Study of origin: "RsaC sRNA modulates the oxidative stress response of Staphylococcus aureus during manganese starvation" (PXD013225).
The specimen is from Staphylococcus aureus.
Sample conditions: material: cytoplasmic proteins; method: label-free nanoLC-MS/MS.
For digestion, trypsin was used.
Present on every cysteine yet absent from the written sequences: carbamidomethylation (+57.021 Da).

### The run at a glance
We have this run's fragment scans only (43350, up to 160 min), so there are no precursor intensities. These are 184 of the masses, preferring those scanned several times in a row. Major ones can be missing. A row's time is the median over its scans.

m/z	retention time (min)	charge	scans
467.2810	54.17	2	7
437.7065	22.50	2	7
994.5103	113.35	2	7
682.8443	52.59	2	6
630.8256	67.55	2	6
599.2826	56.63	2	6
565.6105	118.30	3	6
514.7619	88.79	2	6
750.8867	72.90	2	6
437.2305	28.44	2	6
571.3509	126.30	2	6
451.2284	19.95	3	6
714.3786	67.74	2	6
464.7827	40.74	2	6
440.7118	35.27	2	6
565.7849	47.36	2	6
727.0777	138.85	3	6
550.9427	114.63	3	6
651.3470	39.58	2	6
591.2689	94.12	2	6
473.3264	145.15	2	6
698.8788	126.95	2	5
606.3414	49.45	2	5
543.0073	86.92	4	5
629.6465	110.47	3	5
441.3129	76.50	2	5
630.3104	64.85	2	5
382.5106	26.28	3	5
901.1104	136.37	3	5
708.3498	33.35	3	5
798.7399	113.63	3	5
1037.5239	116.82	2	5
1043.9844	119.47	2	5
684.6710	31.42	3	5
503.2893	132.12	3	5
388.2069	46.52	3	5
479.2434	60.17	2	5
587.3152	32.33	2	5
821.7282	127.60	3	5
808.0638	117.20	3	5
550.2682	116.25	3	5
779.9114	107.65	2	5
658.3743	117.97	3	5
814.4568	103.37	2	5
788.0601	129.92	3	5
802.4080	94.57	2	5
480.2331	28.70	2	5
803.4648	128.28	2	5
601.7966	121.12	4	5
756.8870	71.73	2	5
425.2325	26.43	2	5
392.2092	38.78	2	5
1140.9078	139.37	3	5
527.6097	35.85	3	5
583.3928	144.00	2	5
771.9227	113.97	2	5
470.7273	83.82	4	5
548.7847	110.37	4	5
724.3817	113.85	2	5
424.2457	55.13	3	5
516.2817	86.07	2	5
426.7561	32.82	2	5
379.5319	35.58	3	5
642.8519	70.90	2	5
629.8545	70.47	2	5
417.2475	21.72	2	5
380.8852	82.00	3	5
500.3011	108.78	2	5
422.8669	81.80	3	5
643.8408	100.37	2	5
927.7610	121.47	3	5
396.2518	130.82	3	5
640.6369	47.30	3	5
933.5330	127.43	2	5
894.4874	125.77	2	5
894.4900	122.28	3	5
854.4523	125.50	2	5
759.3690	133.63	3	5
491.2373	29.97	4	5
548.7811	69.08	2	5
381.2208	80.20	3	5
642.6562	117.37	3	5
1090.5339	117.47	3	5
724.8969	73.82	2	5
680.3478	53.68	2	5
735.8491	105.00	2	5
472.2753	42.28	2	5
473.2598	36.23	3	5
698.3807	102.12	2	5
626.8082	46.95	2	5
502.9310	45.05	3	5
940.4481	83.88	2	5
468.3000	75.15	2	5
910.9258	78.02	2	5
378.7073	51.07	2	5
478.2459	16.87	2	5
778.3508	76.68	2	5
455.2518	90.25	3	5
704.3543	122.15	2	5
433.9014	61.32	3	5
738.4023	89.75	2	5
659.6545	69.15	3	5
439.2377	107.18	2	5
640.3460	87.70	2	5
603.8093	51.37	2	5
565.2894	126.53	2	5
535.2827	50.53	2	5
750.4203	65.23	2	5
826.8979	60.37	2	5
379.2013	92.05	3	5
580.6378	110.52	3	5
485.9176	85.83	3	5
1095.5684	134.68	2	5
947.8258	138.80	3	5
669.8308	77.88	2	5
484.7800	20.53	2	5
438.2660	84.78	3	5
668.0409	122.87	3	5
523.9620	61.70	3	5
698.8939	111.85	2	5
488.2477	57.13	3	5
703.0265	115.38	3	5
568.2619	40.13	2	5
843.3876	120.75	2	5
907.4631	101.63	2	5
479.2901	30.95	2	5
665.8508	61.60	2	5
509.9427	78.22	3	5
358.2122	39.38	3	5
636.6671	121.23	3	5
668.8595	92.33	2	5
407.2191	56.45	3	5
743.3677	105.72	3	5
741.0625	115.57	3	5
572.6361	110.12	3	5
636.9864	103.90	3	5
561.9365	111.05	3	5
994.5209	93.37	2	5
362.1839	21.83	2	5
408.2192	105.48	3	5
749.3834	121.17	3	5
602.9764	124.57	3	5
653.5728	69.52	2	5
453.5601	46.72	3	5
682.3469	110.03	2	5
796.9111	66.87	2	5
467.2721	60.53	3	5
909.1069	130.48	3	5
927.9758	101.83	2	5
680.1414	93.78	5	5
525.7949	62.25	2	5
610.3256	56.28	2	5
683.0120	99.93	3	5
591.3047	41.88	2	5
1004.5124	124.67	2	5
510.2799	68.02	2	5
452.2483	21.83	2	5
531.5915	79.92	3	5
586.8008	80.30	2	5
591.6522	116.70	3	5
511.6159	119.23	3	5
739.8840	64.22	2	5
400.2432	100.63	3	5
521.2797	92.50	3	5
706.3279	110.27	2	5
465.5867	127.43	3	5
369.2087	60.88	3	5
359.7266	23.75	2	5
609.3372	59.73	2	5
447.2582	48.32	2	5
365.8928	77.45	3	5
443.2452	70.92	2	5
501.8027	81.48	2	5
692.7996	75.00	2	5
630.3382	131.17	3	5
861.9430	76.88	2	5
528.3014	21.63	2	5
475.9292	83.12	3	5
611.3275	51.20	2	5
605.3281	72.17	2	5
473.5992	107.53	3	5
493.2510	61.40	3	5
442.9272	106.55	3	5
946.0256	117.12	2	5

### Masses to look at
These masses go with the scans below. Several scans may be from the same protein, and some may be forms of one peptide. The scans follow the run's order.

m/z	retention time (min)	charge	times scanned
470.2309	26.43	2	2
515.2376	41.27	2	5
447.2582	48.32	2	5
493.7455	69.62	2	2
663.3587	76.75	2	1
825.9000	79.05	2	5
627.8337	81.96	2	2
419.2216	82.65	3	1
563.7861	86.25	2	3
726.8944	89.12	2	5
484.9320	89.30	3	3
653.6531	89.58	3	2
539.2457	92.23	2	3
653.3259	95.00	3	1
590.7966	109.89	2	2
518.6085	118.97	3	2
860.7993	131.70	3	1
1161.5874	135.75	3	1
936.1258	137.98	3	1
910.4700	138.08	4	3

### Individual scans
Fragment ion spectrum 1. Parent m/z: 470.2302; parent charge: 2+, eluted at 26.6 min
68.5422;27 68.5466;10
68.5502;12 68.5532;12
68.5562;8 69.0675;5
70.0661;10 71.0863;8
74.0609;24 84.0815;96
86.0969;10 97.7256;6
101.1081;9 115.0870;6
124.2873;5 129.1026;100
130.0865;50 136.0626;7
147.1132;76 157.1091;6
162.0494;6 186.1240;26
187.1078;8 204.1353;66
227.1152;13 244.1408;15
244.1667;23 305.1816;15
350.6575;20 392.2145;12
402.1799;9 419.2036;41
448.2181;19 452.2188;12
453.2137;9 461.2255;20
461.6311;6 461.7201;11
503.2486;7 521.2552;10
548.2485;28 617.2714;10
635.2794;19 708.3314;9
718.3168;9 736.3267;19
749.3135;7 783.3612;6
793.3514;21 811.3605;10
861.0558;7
Assignment: RFDESTGK
Probability correct: 99%
Peak assignments:
* 147.1132 = y1
* 204.1353 = y2
* 305.1816 = y3
* 392.2145 = y4
* 521.2552 = y5
* 783.3612 = y7
* 419.2036 = b3
* 548.2485 = b4
* 635.2794 = b5
* 736.3267 = b6
* 793.3514 = b7
* 129.1026 = y1-H2O
* 130.0865 = y1-NH3
* 186.1240 = y2-H2O
* 187.1078 = y2-NH3
* 503.2486 = y5-H2O
* 402.1799 = b3-NH3
* 617.2714 = b5-H2O
* 718.3168 = b6-H2O
* 708.3314 = a6
* 461.2255 = precursor-H2O^2+
* 461.7201 = precursor-NH3^2+
* 74.0609 = immonium T
* 84.0815 = immonium K-NH3
* 101.1081 = immonium K

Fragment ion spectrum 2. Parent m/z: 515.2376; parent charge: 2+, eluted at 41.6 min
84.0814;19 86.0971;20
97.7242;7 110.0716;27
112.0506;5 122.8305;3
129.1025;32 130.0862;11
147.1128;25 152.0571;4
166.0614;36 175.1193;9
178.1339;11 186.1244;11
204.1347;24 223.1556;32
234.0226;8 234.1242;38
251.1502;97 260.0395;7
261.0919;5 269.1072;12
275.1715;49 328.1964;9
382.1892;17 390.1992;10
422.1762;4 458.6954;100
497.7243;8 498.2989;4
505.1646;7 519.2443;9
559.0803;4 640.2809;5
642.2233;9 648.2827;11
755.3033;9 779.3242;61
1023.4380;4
Assignment: LHMEEDAGK
Probability correct: 99%
Peak assignments:
* 147.1128 = y1
* 204.1347 = y2
* 275.1715 = y3
* 390.1992 = y4
* 519.2443 = y5
* 648.2827 = y6
* 779.3242 = y7
* 458.6954 = y8^2+
* 251.1502 = b2
* 382.1892 = b3
* 640.2809 = b5
* 755.3033 = b6
* 129.1025 = y1-H2O
* 130.0862 = y1-NH3
* 186.1244 = y2-H2O
* 223.1556 = a2
* 261.0919 = int. ME
* 269.1072 = int. HM
* 84.0814 = immonium K-NH3
* 86.0971 = immonium L/I
* 110.0716 = immonium H

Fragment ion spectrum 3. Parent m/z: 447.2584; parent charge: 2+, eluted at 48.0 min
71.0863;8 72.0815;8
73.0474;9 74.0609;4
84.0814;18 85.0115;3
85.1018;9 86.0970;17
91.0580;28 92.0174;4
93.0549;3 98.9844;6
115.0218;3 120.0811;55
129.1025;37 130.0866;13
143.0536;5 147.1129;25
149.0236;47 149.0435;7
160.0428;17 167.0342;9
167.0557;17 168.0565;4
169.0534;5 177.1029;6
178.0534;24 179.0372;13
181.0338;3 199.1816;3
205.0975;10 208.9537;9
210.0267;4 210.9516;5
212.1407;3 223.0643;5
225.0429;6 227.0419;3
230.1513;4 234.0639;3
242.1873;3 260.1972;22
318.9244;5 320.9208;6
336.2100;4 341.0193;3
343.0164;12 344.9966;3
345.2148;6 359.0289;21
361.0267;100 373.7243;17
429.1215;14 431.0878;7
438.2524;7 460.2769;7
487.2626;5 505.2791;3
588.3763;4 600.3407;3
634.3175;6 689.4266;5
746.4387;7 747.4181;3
Assignment: FGTKAELK
Probability correct: 99%
Peak assignments:
* 147.1129 = y1
* 260.1972 = y2
* 460.2769 = y4
* 588.3763 = y5
* 689.4266 = y6
* 345.2148 = y6^2+
* 746.4387 = y7
* 373.7243 = y7^2+
* 205.0975 = b2
* 505.2791 = b5
* 634.3175 = b6
* 747.4181 = b7
* 129.1025 = y1-H2O
* 130.0866 = y1-NH3
* 242.1873 = y2-H2O
* 336.2100 = y6-H2O^2+
* 487.2626 = b5-H2O
* 177.1029 = a2
* 438.2524 = precursor-H2O^2+
* 74.0609 = immonium T
* 84.0814 = immonium K-NH3
* 86.0970 = immonium L/I
* 120.0811 = immonium F

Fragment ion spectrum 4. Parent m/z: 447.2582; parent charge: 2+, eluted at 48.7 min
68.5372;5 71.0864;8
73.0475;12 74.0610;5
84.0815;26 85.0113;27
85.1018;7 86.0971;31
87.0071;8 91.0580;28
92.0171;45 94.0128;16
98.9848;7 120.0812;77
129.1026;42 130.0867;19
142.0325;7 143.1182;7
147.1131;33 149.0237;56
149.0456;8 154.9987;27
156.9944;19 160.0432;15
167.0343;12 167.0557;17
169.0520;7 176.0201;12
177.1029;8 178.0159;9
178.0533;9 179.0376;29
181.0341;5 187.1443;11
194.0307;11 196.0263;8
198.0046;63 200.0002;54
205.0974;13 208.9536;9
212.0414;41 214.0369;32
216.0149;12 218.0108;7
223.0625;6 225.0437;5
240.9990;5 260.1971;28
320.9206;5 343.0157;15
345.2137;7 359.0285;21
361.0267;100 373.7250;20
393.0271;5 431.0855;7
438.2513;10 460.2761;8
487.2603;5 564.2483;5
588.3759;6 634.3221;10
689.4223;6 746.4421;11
Same precursor as scan 3. The peaks in common include scan 3's y1, y2, y4, y5, y6, y6^2+, y7 and y7^2+.
Assignment: FGTKAELK
Probability correct: 99%
Peak assignments:
* 147.1131 = y1
* 260.1971 = y2
* 460.2761 = y4
* 588.3759 = y5
* 689.4223 = y6
* 345.2137 = y6^2+
* 746.4421 = y7
* 373.7250 = y7^2+
* 205.0974 = b2
* 634.3221 = b6
* 129.1026 = y1-H2O
* 130.0867 = y1-NH3
* 177.1029 = a2
* 438.2513 = precursor-H2O^2+
* 74.0610 = immonium T
* 84.0815 = immonium K-NH3
* 86.0971 = immonium L/I
* 120.0812 = immonium F

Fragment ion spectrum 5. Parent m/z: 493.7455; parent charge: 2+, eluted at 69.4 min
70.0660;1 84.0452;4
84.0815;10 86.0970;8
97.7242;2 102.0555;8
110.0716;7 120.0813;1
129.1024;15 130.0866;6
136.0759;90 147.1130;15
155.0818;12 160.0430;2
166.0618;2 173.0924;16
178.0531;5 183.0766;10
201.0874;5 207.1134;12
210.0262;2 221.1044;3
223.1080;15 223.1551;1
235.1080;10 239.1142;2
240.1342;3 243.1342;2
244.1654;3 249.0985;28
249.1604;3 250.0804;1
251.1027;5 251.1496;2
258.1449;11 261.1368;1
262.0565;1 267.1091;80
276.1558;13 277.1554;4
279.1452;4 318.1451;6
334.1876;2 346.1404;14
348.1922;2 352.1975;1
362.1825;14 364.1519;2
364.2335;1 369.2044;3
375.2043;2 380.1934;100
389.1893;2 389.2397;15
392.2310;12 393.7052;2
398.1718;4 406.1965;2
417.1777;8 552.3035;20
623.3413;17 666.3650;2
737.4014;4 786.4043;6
Assignment: EAYAYLEK
Probability correct: 99%
Peak assignments:
* 147.1130 = y1
* 276.1558 = y2
* 389.2397 = y3
* 552.3035 = y4
* 623.3413 = y5
* 786.4043 = y6
* 393.7052 = y6^2+
* 201.0874 = b2
* 364.1519 = b3
* 129.1024 = y1-H2O
* 130.0866 = y1-NH3
* 258.1449 = y2-H2O
* 183.0766 = b2-H2O
* 346.1404 = b3-H2O
* 417.1777 = b4-H2O
* 102.0555 = a1
* 173.0924 = a2
* 348.1922 = int. AYL
* 398.1718 = int. YAY
* 406.1965 = int. YLE
* 84.0452 = immonium E-H2O
* 84.0815 = immonium K-NH3
* 86.0970 = immonium L/I
* 136.0759 = immonium Y

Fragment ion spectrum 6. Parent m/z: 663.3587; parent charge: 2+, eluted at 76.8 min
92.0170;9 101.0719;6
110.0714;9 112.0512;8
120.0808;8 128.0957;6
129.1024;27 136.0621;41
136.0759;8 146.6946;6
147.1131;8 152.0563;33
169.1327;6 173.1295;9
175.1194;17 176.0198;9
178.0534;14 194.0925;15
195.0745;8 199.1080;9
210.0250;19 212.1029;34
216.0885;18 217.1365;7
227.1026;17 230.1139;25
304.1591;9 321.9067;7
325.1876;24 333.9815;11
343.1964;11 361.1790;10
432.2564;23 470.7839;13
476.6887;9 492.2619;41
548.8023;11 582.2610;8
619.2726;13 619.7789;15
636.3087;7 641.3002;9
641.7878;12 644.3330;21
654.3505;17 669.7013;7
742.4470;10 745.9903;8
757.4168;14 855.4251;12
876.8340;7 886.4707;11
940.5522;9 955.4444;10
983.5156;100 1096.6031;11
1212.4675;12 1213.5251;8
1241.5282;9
Assignment: QTIPELPDERK
Probability correct: 99%
Peak assignments:
* 147.1131 = y1
* 432.2564 = y3
* 644.3330 = y5
* 757.4168 = y6
* 886.4707 = y7
* 983.5156 = y8
* 492.2619 = y8^2+
* 1096.6031 = y9
* 548.8023 = y9^2+
* 230.1139 = b2
* 343.1964 = b3
* 129.1024 = y1-H2O
* 212.1029 = b2-H2O
* 325.1876 = b3-H2O
* 101.0719 = a1
* 654.3505 = precursor-H2O^2+
* 199.1080 = int. PE-CO
* 227.1026 = int. PE

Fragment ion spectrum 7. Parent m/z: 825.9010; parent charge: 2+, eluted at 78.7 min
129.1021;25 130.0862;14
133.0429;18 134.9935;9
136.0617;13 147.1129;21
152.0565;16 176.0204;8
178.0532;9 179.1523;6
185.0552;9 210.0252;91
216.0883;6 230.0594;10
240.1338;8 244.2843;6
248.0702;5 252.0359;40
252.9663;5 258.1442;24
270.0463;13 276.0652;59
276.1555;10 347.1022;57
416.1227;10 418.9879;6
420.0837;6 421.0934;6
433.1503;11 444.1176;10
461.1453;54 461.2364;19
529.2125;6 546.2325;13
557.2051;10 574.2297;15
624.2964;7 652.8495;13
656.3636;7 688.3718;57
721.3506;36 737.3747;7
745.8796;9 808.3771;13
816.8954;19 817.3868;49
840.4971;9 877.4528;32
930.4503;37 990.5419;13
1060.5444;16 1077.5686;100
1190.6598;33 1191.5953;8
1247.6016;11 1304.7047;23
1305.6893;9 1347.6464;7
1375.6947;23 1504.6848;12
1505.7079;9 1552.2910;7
Assignment: CDANISLRPYGQEK
Probability correct: 99%
Peak assignments:
* 147.1129 = y1
* 276.1555 = y2
* 461.2364 = y4
* 624.2964 = y5
* 721.3506 = y6
* 877.4528 = y7
* 990.5419 = y8
* 1077.5686 = y9
* 1190.6598 = y10
* 1304.7047 = y11
* 652.8495 = y11^2+
* 688.3718 = y12^2+
* 745.8796 = y13^2+
* 276.0652 = b2
* 347.1022 = b3
* 461.1453 = b4
* 574.2297 = b5
* 930.4503 = b8
* 1504.6848 = b13
* 129.1021 = y1-H2O
* 130.0862 = y1-NH3
* 258.1442 = y2-H2O
* 1060.5444 = y9-NH3
* 737.3747 = y13-NH3^2+
* 444.1176 = b4-NH3
* 557.2051 = b5-NH3
* 133.0429 = a1
* 248.0702 = a2
* 433.1503 = a4
* 546.2325 = a5
* 816.8954 = precursor-H2O^2+
* 817.3868 = precursor-NH3^2+

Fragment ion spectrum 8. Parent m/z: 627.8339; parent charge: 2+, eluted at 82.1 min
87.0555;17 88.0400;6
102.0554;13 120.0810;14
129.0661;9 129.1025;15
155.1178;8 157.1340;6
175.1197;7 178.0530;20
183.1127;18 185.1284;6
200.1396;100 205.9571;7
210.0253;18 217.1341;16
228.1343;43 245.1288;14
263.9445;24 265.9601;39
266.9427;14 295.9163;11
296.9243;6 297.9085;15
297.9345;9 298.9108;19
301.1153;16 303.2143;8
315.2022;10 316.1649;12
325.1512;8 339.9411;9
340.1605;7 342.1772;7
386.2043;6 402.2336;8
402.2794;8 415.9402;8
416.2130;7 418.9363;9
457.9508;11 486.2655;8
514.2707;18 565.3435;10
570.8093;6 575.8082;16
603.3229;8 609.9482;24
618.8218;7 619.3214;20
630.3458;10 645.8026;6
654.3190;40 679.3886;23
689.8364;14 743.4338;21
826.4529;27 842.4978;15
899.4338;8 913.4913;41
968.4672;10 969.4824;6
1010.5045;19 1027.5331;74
Assignment: NLNSFNYVRK
Probability correct: 99%
Peak assignments:
* 303.2143 = y2
* 402.2794 = y3
* 565.3435 = y4
* 679.3886 = y5
* 826.4529 = y6
* 913.4913 = y7
* 1027.5331 = y8
* 514.2707 = y8^2+
* 570.8093 = y9^2+
* 228.1343 = b2
* 342.1772 = b3
* 129.1025 = y1-H2O
* 1010.5045 = y8-NH3
* 325.1512 = b3-NH3
* 87.0555 = a1
* 200.1396 = a2
* 618.8218 = precursor-H2O^2+
* 619.3214 = precursor-NH3^2+
* 120.0810 = immonium F

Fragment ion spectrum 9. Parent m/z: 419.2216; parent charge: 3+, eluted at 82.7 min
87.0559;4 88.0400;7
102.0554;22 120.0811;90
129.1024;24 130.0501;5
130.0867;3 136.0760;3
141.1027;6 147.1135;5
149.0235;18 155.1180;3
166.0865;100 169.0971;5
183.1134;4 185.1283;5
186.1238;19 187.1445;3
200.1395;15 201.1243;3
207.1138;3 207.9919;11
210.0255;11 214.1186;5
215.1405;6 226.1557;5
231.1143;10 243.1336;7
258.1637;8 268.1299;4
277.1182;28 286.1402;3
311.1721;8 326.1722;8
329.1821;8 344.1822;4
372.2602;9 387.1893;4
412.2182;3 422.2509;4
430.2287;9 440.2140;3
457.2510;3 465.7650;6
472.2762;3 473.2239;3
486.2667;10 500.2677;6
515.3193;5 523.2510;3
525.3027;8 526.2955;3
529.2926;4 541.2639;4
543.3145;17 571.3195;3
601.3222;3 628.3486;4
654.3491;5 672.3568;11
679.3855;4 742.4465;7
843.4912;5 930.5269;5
Assignment: unknown

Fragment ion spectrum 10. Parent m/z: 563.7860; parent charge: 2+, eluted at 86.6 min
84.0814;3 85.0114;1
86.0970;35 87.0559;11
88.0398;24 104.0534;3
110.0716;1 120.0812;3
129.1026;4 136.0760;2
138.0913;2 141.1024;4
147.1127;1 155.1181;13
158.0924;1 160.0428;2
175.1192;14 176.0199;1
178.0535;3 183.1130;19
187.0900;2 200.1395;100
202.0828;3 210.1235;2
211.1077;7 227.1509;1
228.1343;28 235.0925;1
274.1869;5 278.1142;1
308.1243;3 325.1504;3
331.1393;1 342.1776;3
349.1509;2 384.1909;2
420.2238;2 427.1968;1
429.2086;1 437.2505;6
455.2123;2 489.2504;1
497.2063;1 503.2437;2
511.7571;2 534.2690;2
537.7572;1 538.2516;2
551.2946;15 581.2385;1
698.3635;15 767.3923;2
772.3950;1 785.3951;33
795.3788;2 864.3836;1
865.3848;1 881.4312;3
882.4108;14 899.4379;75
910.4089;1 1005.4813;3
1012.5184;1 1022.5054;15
Compared with scan 8, this peptide measures about 128.10 Da lighter. Shared peaks include scan 8's b2 and b3. Shifted by that mass: that scan's y2 to 175.1192 (y1 here), y3 to 274.1869 (y2 here), y4 to 437.2505 (y3 here), y5 to 551.2946 (y4 here), y6 to 698.3635 (y5 here).
Assignment: NLNSFNYVR
Probability correct: 99%
Peak assignments:
* 175.1192 = y1
* 274.1869 = y2
* 437.2505 = y3
* 551.2946 = y4
* 698.3635 = y5
* 785.3951 = y6
* 899.4379 = y7
* 1012.5184 = y8
* 228.1343 = b2
* 342.1776 = b3
* 429.2086 = b4
* 158.0924 = y1-NH3
* 420.2238 = y3-NH3
* 534.2690 = y4-NH3
* 881.4312 = y7-H2O
* 882.4108 = y7-NH3
* 210.1235 = b2-H2O
* 211.1077 = b2-NH3
* 325.1504 = b3-NH3
* 87.0559 = a1
* 200.1395 = a2
* 202.0828 = int. NS
* 278.1142 = int. NY
* 331.1393 = int. NSF-H2O
* 349.1509 = int. NSF
* 86.0970 = immonium L/I
* 120.0812 = immonium F
* 136.0760 = immonium Y

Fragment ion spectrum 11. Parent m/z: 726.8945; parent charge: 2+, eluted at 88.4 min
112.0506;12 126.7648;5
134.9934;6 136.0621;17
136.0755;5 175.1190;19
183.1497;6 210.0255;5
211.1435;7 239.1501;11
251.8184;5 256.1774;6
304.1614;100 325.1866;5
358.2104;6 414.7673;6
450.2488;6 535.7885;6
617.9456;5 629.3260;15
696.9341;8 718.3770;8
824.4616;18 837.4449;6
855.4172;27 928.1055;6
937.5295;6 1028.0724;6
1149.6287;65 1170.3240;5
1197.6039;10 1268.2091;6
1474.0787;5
Assignment: VRQTIPELPDER
Probability correct: 99%
Peak assignments:
* 175.1190 = y1
* 304.1614 = y2
* 629.3260 = y5
* 855.4172 = y7
* 1197.6039 = y10
* 256.1774 = b2
* 824.4616 = b7
* 1149.6287 = b10
* 239.1501 = b2-NH3
* 718.3770 = precursor-NH3^2+
* 183.1497 = int. IP-CO
* 211.1435 = int. IP

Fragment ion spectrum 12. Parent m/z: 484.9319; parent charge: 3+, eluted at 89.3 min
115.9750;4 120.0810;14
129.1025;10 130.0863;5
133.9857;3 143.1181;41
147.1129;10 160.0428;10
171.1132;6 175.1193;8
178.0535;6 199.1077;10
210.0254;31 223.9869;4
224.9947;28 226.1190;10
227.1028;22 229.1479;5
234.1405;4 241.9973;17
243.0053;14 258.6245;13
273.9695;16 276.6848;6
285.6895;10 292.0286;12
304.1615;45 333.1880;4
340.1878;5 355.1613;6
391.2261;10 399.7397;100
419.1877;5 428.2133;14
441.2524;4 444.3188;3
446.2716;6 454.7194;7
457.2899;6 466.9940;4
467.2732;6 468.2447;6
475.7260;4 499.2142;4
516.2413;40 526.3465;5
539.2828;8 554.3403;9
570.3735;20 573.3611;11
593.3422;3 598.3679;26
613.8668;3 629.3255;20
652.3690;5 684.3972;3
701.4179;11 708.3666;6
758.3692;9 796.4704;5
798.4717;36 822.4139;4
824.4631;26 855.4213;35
The same neutral mass as scan 11, in a different charge state. The peaks in common include scan 11's b7, y1, y2, y5 and y7.
Assignment: VRQTIPELPDER
Probability correct: 99%
Peak assignments:
* 175.1193 = y1
* 304.1615 = y2
* 419.1877 = y3
* 516.2413 = y4
* 258.6245 = y4^2+
* 629.3255 = y5
* 758.3692 = y6
* 855.4213 = y7
* 428.2133 = y7^2+
* 598.3679 = b5
* 824.4631 = b7
* 499.2142 = y4-NH3
* 120.0810 = b2-NH3^2+
* 467.2732 = b4-H2O
* 234.1405 = b4-H2O^2+
* 570.3735 = a5
* 796.4704 = a7
* 340.1878 = int. IPE

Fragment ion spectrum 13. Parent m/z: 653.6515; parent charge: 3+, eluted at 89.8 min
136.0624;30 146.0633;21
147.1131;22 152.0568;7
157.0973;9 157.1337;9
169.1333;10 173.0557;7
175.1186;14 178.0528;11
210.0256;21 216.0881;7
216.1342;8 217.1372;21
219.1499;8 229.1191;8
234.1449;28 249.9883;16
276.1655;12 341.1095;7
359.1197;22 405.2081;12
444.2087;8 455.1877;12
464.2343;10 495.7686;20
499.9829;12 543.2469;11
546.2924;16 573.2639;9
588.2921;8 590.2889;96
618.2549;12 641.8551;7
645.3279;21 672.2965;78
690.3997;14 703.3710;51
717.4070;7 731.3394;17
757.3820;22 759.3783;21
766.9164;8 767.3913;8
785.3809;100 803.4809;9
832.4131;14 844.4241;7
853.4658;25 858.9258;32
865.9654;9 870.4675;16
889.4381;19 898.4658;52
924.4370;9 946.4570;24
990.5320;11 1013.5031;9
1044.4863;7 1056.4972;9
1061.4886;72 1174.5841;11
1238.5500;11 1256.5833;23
Assignment: RQEEELLN[+0.9840]GGEIGQETR
Probability correct: 99%
Peak assignments:
* 175.1186 = y1
* 276.1655 = y2
* 405.2081 = y3
* 590.2889 = y5
* 703.3710 = y6
* 832.4131 = y7
* 889.4381 = y8
* 946.4570 = y9
* 1061.4886 = y10
* 1174.5841 = y11
* 543.2469 = b4
* 672.2965 = b5
* 785.3809 = b6
* 898.4658 = b7
* 1013.5031 = b8
* 1256.5833 = b11
* 573.2639 = y5-NH3
* 1238.5500 = b11-H2O
* 757.3820 = a6
* 870.4675 = a7
* 173.0557 = int. N[+0.9840]G
* 229.1191 = int. LN[+0.9840]
* 359.1197 = int. N[+0.9840]GGE

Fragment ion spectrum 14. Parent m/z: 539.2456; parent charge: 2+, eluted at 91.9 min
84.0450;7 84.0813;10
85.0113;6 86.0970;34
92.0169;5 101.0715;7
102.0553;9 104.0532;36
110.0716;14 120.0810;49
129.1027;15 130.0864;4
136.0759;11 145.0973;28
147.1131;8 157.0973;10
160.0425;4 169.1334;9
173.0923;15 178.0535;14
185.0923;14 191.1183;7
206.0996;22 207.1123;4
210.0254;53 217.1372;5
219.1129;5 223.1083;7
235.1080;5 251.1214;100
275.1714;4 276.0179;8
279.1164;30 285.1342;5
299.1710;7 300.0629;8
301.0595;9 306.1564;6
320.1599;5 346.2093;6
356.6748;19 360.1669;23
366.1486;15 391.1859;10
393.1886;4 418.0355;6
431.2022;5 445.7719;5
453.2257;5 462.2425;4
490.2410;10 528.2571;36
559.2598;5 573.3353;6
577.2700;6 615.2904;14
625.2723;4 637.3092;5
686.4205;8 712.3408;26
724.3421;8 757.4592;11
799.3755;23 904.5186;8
Assignment: MFSPSPAHFG
Probability correct: 99%
Peak assignments:
* 223.1083 = y2
* 360.1669 = y3
* 431.2022 = y4
* 528.2571 = y5
* 615.2904 = y6
* 712.3408 = y7
* 356.6748 = y7^2+
* 799.3755 = y8
* 279.1164 = b2
* 366.1486 = b3
* 391.1859 = y8-H2O^2+
* 251.1214 = a2
* 157.0973 = int. SP-CO
* 185.0923 = int. SP
* 207.1123 = int. FS-CO
* 235.1080 = int. FS
* 285.1342 = int. HF
* 306.1564 = int. PAH
* 393.1886 = int. SPAH
* 453.2257 = int. PAHF
* 490.2410 = int. PSPAH
* 637.3092 = int. PSPAHF
* 104.0532 = immonium M
* 110.0716 = immonium H
* 120.0810 = immonium F

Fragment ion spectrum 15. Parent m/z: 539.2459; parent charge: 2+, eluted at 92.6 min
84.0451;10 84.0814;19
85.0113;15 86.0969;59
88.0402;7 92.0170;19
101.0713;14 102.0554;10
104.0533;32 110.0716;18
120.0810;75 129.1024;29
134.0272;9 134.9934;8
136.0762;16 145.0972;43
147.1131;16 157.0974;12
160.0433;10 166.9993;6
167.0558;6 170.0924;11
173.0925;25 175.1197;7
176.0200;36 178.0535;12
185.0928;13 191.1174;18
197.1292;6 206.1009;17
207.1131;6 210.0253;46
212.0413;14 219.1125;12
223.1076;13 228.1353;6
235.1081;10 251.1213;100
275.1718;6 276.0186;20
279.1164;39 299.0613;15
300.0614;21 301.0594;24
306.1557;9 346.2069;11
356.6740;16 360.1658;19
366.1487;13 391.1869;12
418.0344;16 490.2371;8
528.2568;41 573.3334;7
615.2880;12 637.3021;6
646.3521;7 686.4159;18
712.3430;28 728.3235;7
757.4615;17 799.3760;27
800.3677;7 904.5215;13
The same precursor as scan 14. Recurring here: scan 14's b3, y2, y3, y5, y6, y7, y7^2+ and y8.
Assignment: MFSPSPAHFG
Probability correct: 99%
Peak assignments:
* 223.1076 = y2
* 360.1658 = y3
* 528.2568 = y5
* 615.2880 = y6
* 712.3430 = y7
* 356.6740 = y7^2+
* 799.3760 = y8
* 279.1164 = b2
* 366.1487 = b3
* 391.1869 = y8-H2O^2+
* 251.1213 = a2
* 306.1557 = int. PAH
* 104.0533 = immonium M
* 110.0716 = immonium H
* 120.0810 = immonium F

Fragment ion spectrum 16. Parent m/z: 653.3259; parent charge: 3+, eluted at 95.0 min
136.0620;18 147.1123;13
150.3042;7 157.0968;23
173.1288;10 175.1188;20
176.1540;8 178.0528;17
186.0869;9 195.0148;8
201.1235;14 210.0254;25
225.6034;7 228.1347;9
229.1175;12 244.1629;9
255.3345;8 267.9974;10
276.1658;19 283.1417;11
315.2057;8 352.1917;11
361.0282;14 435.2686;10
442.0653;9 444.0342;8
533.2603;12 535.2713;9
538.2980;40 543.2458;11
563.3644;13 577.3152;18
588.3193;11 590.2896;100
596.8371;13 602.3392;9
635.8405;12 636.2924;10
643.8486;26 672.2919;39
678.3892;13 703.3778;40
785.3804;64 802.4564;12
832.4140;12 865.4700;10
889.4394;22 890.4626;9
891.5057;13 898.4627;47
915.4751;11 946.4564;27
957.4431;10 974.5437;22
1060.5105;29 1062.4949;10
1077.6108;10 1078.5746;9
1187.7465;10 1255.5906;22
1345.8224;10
Relative to scan 13, this peptide measures about 0.98 Da lighter. Shared peaks include that scan's b7, y1, y2, y5, y6, y7, y8 and y9. Shifted by that mass: that scan's b11 to 1255.5906, y10 to 1060.5105.
Assignment: RQEEELLNGGEIGQETR
Probability correct: 99%
Peak assignments:
* 175.1188 = y1
* 276.1658 = y2
* 533.2603 = y4
* 590.2896 = y5
* 703.3778 = y6
* 352.1917 = y6^2+
* 832.4140 = y7
* 889.4394 = y8
* 946.4564 = y9
* 1060.5105 = y10
* 643.8486 = y12^2+
* 543.2458 = b4
* 672.2919 = b5
* 785.3804 = b6
* 898.4627 = b7
* 535.2713 = b9^2+
* 1255.5906 = b11
* 186.0869 = int. GQ
* 228.1347 = int. LN

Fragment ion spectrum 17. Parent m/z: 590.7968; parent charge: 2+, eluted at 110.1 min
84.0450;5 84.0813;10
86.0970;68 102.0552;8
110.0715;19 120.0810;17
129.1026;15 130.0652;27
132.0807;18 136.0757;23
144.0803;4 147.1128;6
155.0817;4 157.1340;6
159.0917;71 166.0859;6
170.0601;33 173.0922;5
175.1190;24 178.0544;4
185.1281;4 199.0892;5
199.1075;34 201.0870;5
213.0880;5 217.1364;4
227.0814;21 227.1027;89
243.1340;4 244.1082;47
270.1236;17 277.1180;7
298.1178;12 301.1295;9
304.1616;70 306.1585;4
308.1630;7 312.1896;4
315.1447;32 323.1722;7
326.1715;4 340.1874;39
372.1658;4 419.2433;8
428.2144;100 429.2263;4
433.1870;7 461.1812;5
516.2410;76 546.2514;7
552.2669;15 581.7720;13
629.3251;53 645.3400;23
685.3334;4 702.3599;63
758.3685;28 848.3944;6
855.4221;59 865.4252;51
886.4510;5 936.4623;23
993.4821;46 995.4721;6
Against scan 12, the neutral mass is about 272.19 Da lighter. Shared peaks include that scan's y1, y2, y4, y5, y6, y7 and y7^2+. Shifted by that mass: that scan's b5 to 326.1715 (b3 here), b7 to 552.2669 (b5 here).
Assignment: [-17.0265]-QTIPELPDER
Probability correct: 99%
Peak assignments:
* 175.1190 = y1
* 304.1616 = y2
* 516.2410 = y4
* 629.3251 = y5
* 758.3685 = y6
* 855.4221 = y7
* 428.2144 = y7^2+
* 213.0880 = b2
* 326.1715 = b3
* 552.2669 = b5
* 306.1585 = y5-H2O^2+
* 308.1630 = b3-H2O
* 84.0450 = a1
* 312.1896 = int. TIP
* 340.1874 = int. IPE
* 86.0970 = immonium L/I
* 102.0552 = immonium E
Probably mixed in: WGAYGPELMR, charge 2, m/z 590.28; its peaks: b2 244.1082, b3 315.1447, y3 419.2433, y5 645.3400, y6 702.3599, y7 865.4252, y8 936.4623, y9 993.4821

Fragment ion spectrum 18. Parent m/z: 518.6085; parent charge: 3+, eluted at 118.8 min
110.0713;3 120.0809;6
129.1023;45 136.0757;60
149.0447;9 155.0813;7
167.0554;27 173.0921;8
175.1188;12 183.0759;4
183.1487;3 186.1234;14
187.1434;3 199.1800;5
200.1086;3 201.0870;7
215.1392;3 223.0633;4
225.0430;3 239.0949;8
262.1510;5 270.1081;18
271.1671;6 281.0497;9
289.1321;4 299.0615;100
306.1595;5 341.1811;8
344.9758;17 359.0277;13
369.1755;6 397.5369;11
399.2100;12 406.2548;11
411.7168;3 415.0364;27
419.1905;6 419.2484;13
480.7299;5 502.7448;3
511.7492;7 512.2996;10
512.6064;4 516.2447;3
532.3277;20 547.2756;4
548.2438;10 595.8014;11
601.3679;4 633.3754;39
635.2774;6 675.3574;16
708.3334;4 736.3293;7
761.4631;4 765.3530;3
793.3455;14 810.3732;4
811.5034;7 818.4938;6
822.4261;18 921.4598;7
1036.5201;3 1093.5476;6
Relative to scan 1, this peptide measures about 614.36 Da heavier. Shared peaks include that scan's b4, b5, b6 and b7. Shifted by that mass: that scan's y1 to 761.4631 (y6 here), y2 to 818.4938 (y7 here).
Assignment: RFDESTGKTILMR
Probability correct: 99%
Peak assignments:
* 175.1188 = y1
* 306.1595 = y2
* 419.2484 = y3
* 532.3277 = y4
* 633.3754 = y5
* 761.4631 = y6
* 818.4938 = y7
* 548.2438 = b4
* 635.2774 = b5
* 736.3293 = b6
* 793.3455 = b7
* 511.7492 = b9^2+
* 289.1321 = y2-NH3
* 502.7448 = b9-H2O^2+
* 708.3334 = a6
* 765.3530 = a7
* 512.6064 = precursor-H2O^3+
* 120.0809 = immonium F

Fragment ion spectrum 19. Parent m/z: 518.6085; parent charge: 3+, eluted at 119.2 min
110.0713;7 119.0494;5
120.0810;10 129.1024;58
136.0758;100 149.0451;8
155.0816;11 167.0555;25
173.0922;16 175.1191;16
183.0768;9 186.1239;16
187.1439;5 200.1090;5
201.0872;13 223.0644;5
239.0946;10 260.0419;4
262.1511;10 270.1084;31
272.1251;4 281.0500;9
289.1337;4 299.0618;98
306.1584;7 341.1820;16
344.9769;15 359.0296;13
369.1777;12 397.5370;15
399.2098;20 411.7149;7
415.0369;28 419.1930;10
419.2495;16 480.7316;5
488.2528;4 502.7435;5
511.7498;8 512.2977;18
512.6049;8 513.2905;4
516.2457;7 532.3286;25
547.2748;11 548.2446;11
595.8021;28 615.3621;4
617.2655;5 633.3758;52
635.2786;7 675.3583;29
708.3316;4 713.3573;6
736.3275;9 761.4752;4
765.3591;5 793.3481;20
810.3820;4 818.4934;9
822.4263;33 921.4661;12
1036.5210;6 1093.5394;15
The same precursor as scan 18 and at about the same time. The peaks in common include scan 18's b7, b9^2+, y1, y2, y4, y5, y6 and y7.
Assignment: RFDESTGKTILMR
Probability correct: 99%
Peak assignments:
* 175.1191 = y1
* 306.1584 = y2
* 532.3286 = y4
* 633.3758 = y5
* 761.4752 = y6
* 818.4934 = y7
* 548.2446 = b4
* 635.2786 = b5
* 736.3275 = b6
* 793.3481 = b7
* 511.7498 = b9^2+
* 289.1337 = y2-NH3
* 615.3621 = y5-H2O
* 617.2655 = b5-H2O
* 502.7435 = b9-H2O^2+
* 708.3316 = a6
* 765.3591 = a7
* 512.6049 = precursor-H2O^3+
* 120.0810 = immonium F

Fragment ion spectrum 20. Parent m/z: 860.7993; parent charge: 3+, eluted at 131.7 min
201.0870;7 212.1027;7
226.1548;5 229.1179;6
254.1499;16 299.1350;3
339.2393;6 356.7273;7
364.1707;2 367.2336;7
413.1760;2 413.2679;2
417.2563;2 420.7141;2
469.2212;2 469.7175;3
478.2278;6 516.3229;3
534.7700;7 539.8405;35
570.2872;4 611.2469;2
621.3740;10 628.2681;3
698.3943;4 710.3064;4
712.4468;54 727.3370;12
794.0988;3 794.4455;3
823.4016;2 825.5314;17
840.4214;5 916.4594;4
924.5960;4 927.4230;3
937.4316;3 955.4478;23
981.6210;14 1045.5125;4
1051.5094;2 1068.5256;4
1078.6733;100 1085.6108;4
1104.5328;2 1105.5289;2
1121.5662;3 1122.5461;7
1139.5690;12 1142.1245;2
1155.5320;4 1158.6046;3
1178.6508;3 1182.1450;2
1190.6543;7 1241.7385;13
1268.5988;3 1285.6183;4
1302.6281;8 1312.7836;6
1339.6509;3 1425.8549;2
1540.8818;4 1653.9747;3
Assignment: AEPNSNTNVIDLAYPGVLPVVNKR
Probability correct: 99%
Peak assignments:
* 417.2563 = y3
* 516.3229 = y4
* 712.4468 = y6
* 356.7273 = y6^2+
* 825.5314 = y7
* 413.2679 = y7^2+
* 924.5960 = y8
* 981.6210 = y9
* 1078.6733 = y10
* 539.8405 = y10^2+
* 1241.7385 = y11
* 621.3740 = y11^2+
* 1312.7836 = y12
* 1425.8549 = y13
* 1540.8818 = y14
* 1653.9747 = y15
* 1142.1245 = y21^2+
* 1190.6543 = y22^2+
* 201.0870 = b2
* 927.4230 = b9
* 1155.5320 = b11
* 1268.5988 = b12
* 1339.6509 = b13
* 1182.1450 = y22-NH3^2+
* 212.1027 = int. PN
* 229.1179 = int. ID
* 254.1499 = int. PGV
* 299.1350 = int. PNS
* 367.2336 = int. PGVL
* 413.1760 = int. PNSN
* 628.2681 = int. PNSNTN

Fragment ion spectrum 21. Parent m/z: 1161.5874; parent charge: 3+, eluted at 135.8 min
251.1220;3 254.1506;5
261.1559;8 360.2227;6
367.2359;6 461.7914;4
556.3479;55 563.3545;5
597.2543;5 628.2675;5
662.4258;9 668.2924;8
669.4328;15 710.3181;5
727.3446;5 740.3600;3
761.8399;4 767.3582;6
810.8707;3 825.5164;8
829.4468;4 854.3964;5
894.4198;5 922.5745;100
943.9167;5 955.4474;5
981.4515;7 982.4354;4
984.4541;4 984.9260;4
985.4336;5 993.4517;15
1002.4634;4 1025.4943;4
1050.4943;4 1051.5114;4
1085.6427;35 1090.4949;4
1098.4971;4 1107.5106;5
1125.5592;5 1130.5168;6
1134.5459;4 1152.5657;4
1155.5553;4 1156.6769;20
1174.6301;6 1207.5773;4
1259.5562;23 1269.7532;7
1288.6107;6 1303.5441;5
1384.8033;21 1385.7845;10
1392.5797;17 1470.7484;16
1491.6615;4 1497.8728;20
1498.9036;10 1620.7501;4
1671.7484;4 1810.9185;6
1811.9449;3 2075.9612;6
Assignment: MFSPSPAHFGAEPNSNTNVIDLAYPGVLPVVNK
Probability correct: 99%
Peak assignments:
* 261.1559 = y2
* 360.2227 = y3
* 556.3479 = y5
* 669.4328 = y6
* 825.5164 = y8
* 922.5745 = y9
* 461.7914 = y9^2+
* 1085.6427 = y10
* 1156.6769 = y11
* 1269.7532 = y12
* 1384.8033 = y13
* 1497.8728 = y14
* 1002.4634 = b9
* 1130.5168 = b11
* 1259.5562 = b12
* 1671.7484 = b16
* 943.9167 = b18^2+
* 993.4517 = b19^2+
* 1107.5106 = b21^2+
* 984.4541 = b9-H2O
* 984.9260 = b19-NH3^2+
* 1098.4971 = b21-H2O^2+
* 251.1220 = a2
* 254.1506 = int. PGV
* 367.2359 = int. PGVL
* 563.3545 = int. PGVLPV
* 628.2675 = int. PNSNTN
* 985.4336 = b19-NH3^2+ M+1

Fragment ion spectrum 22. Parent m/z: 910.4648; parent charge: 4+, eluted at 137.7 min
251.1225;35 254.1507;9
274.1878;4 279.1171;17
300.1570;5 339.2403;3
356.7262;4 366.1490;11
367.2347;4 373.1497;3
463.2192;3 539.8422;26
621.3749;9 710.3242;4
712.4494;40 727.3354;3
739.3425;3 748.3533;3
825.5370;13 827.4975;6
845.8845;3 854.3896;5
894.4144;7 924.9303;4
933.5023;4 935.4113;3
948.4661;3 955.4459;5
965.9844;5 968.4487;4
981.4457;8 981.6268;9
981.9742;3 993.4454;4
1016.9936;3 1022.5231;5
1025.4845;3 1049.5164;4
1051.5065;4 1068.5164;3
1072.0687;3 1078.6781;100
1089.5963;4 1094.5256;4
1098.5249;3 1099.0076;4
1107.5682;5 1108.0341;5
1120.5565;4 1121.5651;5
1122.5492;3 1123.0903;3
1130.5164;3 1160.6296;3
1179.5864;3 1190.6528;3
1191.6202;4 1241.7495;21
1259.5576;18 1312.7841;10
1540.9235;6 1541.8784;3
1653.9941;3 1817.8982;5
Against scan 21, the neutral mass is about 156.09 Da heavier. Shared peaks include scan 21's b11, b12 and b19^2+. Moved by the same mass, divided by the ion's charge: scan 21's y5 to 712.4494 (y6 here), y6 to 825.5370 (y7 here), y8 to 981.6268 (y9 here), y9 to 1078.6781 (y10 here), y9^2+ to 539.8422 (y10^2+ here).
Assignment: MFSPSPAHFGAEPNSNTNVIDLAYPGVLPVVNKR
Probability correct: 90%
Peak assignments:
* 712.4494 = y6
* 356.7262 = y6^2+
* 825.5370 = y7
* 981.6268 = y9
* 1078.6781 = y10
* 539.8422 = y10^2+
* 1241.7495 = y11
* 621.3749 = y11^2+
* 1312.7841 = y12
* 1653.9941 = y15
* 827.4975 = y15^2+
* 1190.6528 = y22^2+
* 279.1171 = b2
* 366.1490 = b3
* 1130.5164 = b11
* 1259.5576 = b12
* 993.4454 = b19^2+
* 935.4113 = b18-NH3^2+
* 1099.0076 = b21-NH3^2+
* 251.1225 = a2
* 254.1507 = int. PGV
* 300.1570 = int. DLA
* 367.2347 = int. PGVL
* 463.2192 = int. DLAY

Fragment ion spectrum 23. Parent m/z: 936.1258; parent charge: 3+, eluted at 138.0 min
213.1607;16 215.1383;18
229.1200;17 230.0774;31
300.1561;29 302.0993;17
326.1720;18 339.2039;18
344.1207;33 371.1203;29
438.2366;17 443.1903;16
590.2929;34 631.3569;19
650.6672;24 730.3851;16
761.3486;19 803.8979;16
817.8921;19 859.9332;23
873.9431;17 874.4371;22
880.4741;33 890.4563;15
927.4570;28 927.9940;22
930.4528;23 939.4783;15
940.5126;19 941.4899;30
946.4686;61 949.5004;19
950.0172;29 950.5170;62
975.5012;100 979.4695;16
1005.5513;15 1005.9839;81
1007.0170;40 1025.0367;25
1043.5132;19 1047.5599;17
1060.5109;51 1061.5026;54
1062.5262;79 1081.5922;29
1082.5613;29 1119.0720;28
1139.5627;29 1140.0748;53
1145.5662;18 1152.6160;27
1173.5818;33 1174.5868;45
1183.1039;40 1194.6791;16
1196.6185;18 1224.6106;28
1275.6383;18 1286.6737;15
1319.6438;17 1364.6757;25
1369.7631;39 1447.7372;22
Relative to scan 16, the neutral mass is about 848.40 Da heavier. The peaks in common include scan 16's y5, y9 and y10.
Assignment: GLEYEEKRQEEELLNGGEIGQETR
Probability correct: 90%
Peak assignments:
* 590.2929 = y5
* 946.4686 = y9
* 1060.5109 = y10
* 1173.5818 = y11
* 1286.6737 = y12
* 979.4695 = y17^2+
* 1043.5132 = y18^2+
* 300.1561 = b3
* 873.9431 = b14^2+
* 930.4528 = precursor-NH3^3+
* 874.4371 = b14^2+ M+1
* 1174.5868 = y11 M+1

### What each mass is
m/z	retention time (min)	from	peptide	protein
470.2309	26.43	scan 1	RFDESTGK	gatB
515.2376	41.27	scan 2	LHMEEDAGK	gatB
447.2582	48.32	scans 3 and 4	FGTKAELK	gatB
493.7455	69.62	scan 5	EAYAYLEK	gatB
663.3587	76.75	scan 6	QTIPELPDERK	gatB
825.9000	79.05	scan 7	CDANISLRPYGQEK	gatB
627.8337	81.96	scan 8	NLNSFNYVRK	gatB
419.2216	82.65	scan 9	not assigned	-
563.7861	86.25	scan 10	NLNSFNYVR	gatB
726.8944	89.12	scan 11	VRQTIPELPDER	gatB
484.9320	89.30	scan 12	VRQTIPELPDER	gatB
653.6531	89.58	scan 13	RQEEELLN[+0.9840]GGEIGQETR	gatB
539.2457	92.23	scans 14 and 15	MFSPSPAHFG	gatB
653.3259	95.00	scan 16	RQEEELLNGGEIGQETR	gatB
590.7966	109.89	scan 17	[-17.0265]-QTIPELPDER	gatB
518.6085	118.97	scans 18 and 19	RFDESTGKTILMR	gatB
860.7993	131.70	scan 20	AEPNSNTNVIDLAYPGVLPVVNKR	gatB
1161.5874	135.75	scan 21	MFSPSPAHFGAEPNSNTNVIDLAYPGVLPVVNK	gatB
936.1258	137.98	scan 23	GLEYEEKRQEEELLNGGEIGQETR	gatB
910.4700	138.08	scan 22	MFSPSPAHFGAEPNSNTNVIDLAYPGVLPVVNKR	gatB

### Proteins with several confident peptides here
- Scans 1, 2, 3, 4, 5, 6, 7, 8, 10, 11, 12, 13, 14, 15, 16, 17, 18, 19, 20, 21, 22 and 23: 17 peptides of Aspartyl/glutamyl-tRNA(Asn/Gln) amidotransferase subunit B (gatB, P64201). These scans cover residues 21-54, 121-129, 162-169, 191-259 and 288-300 of its 475 residues.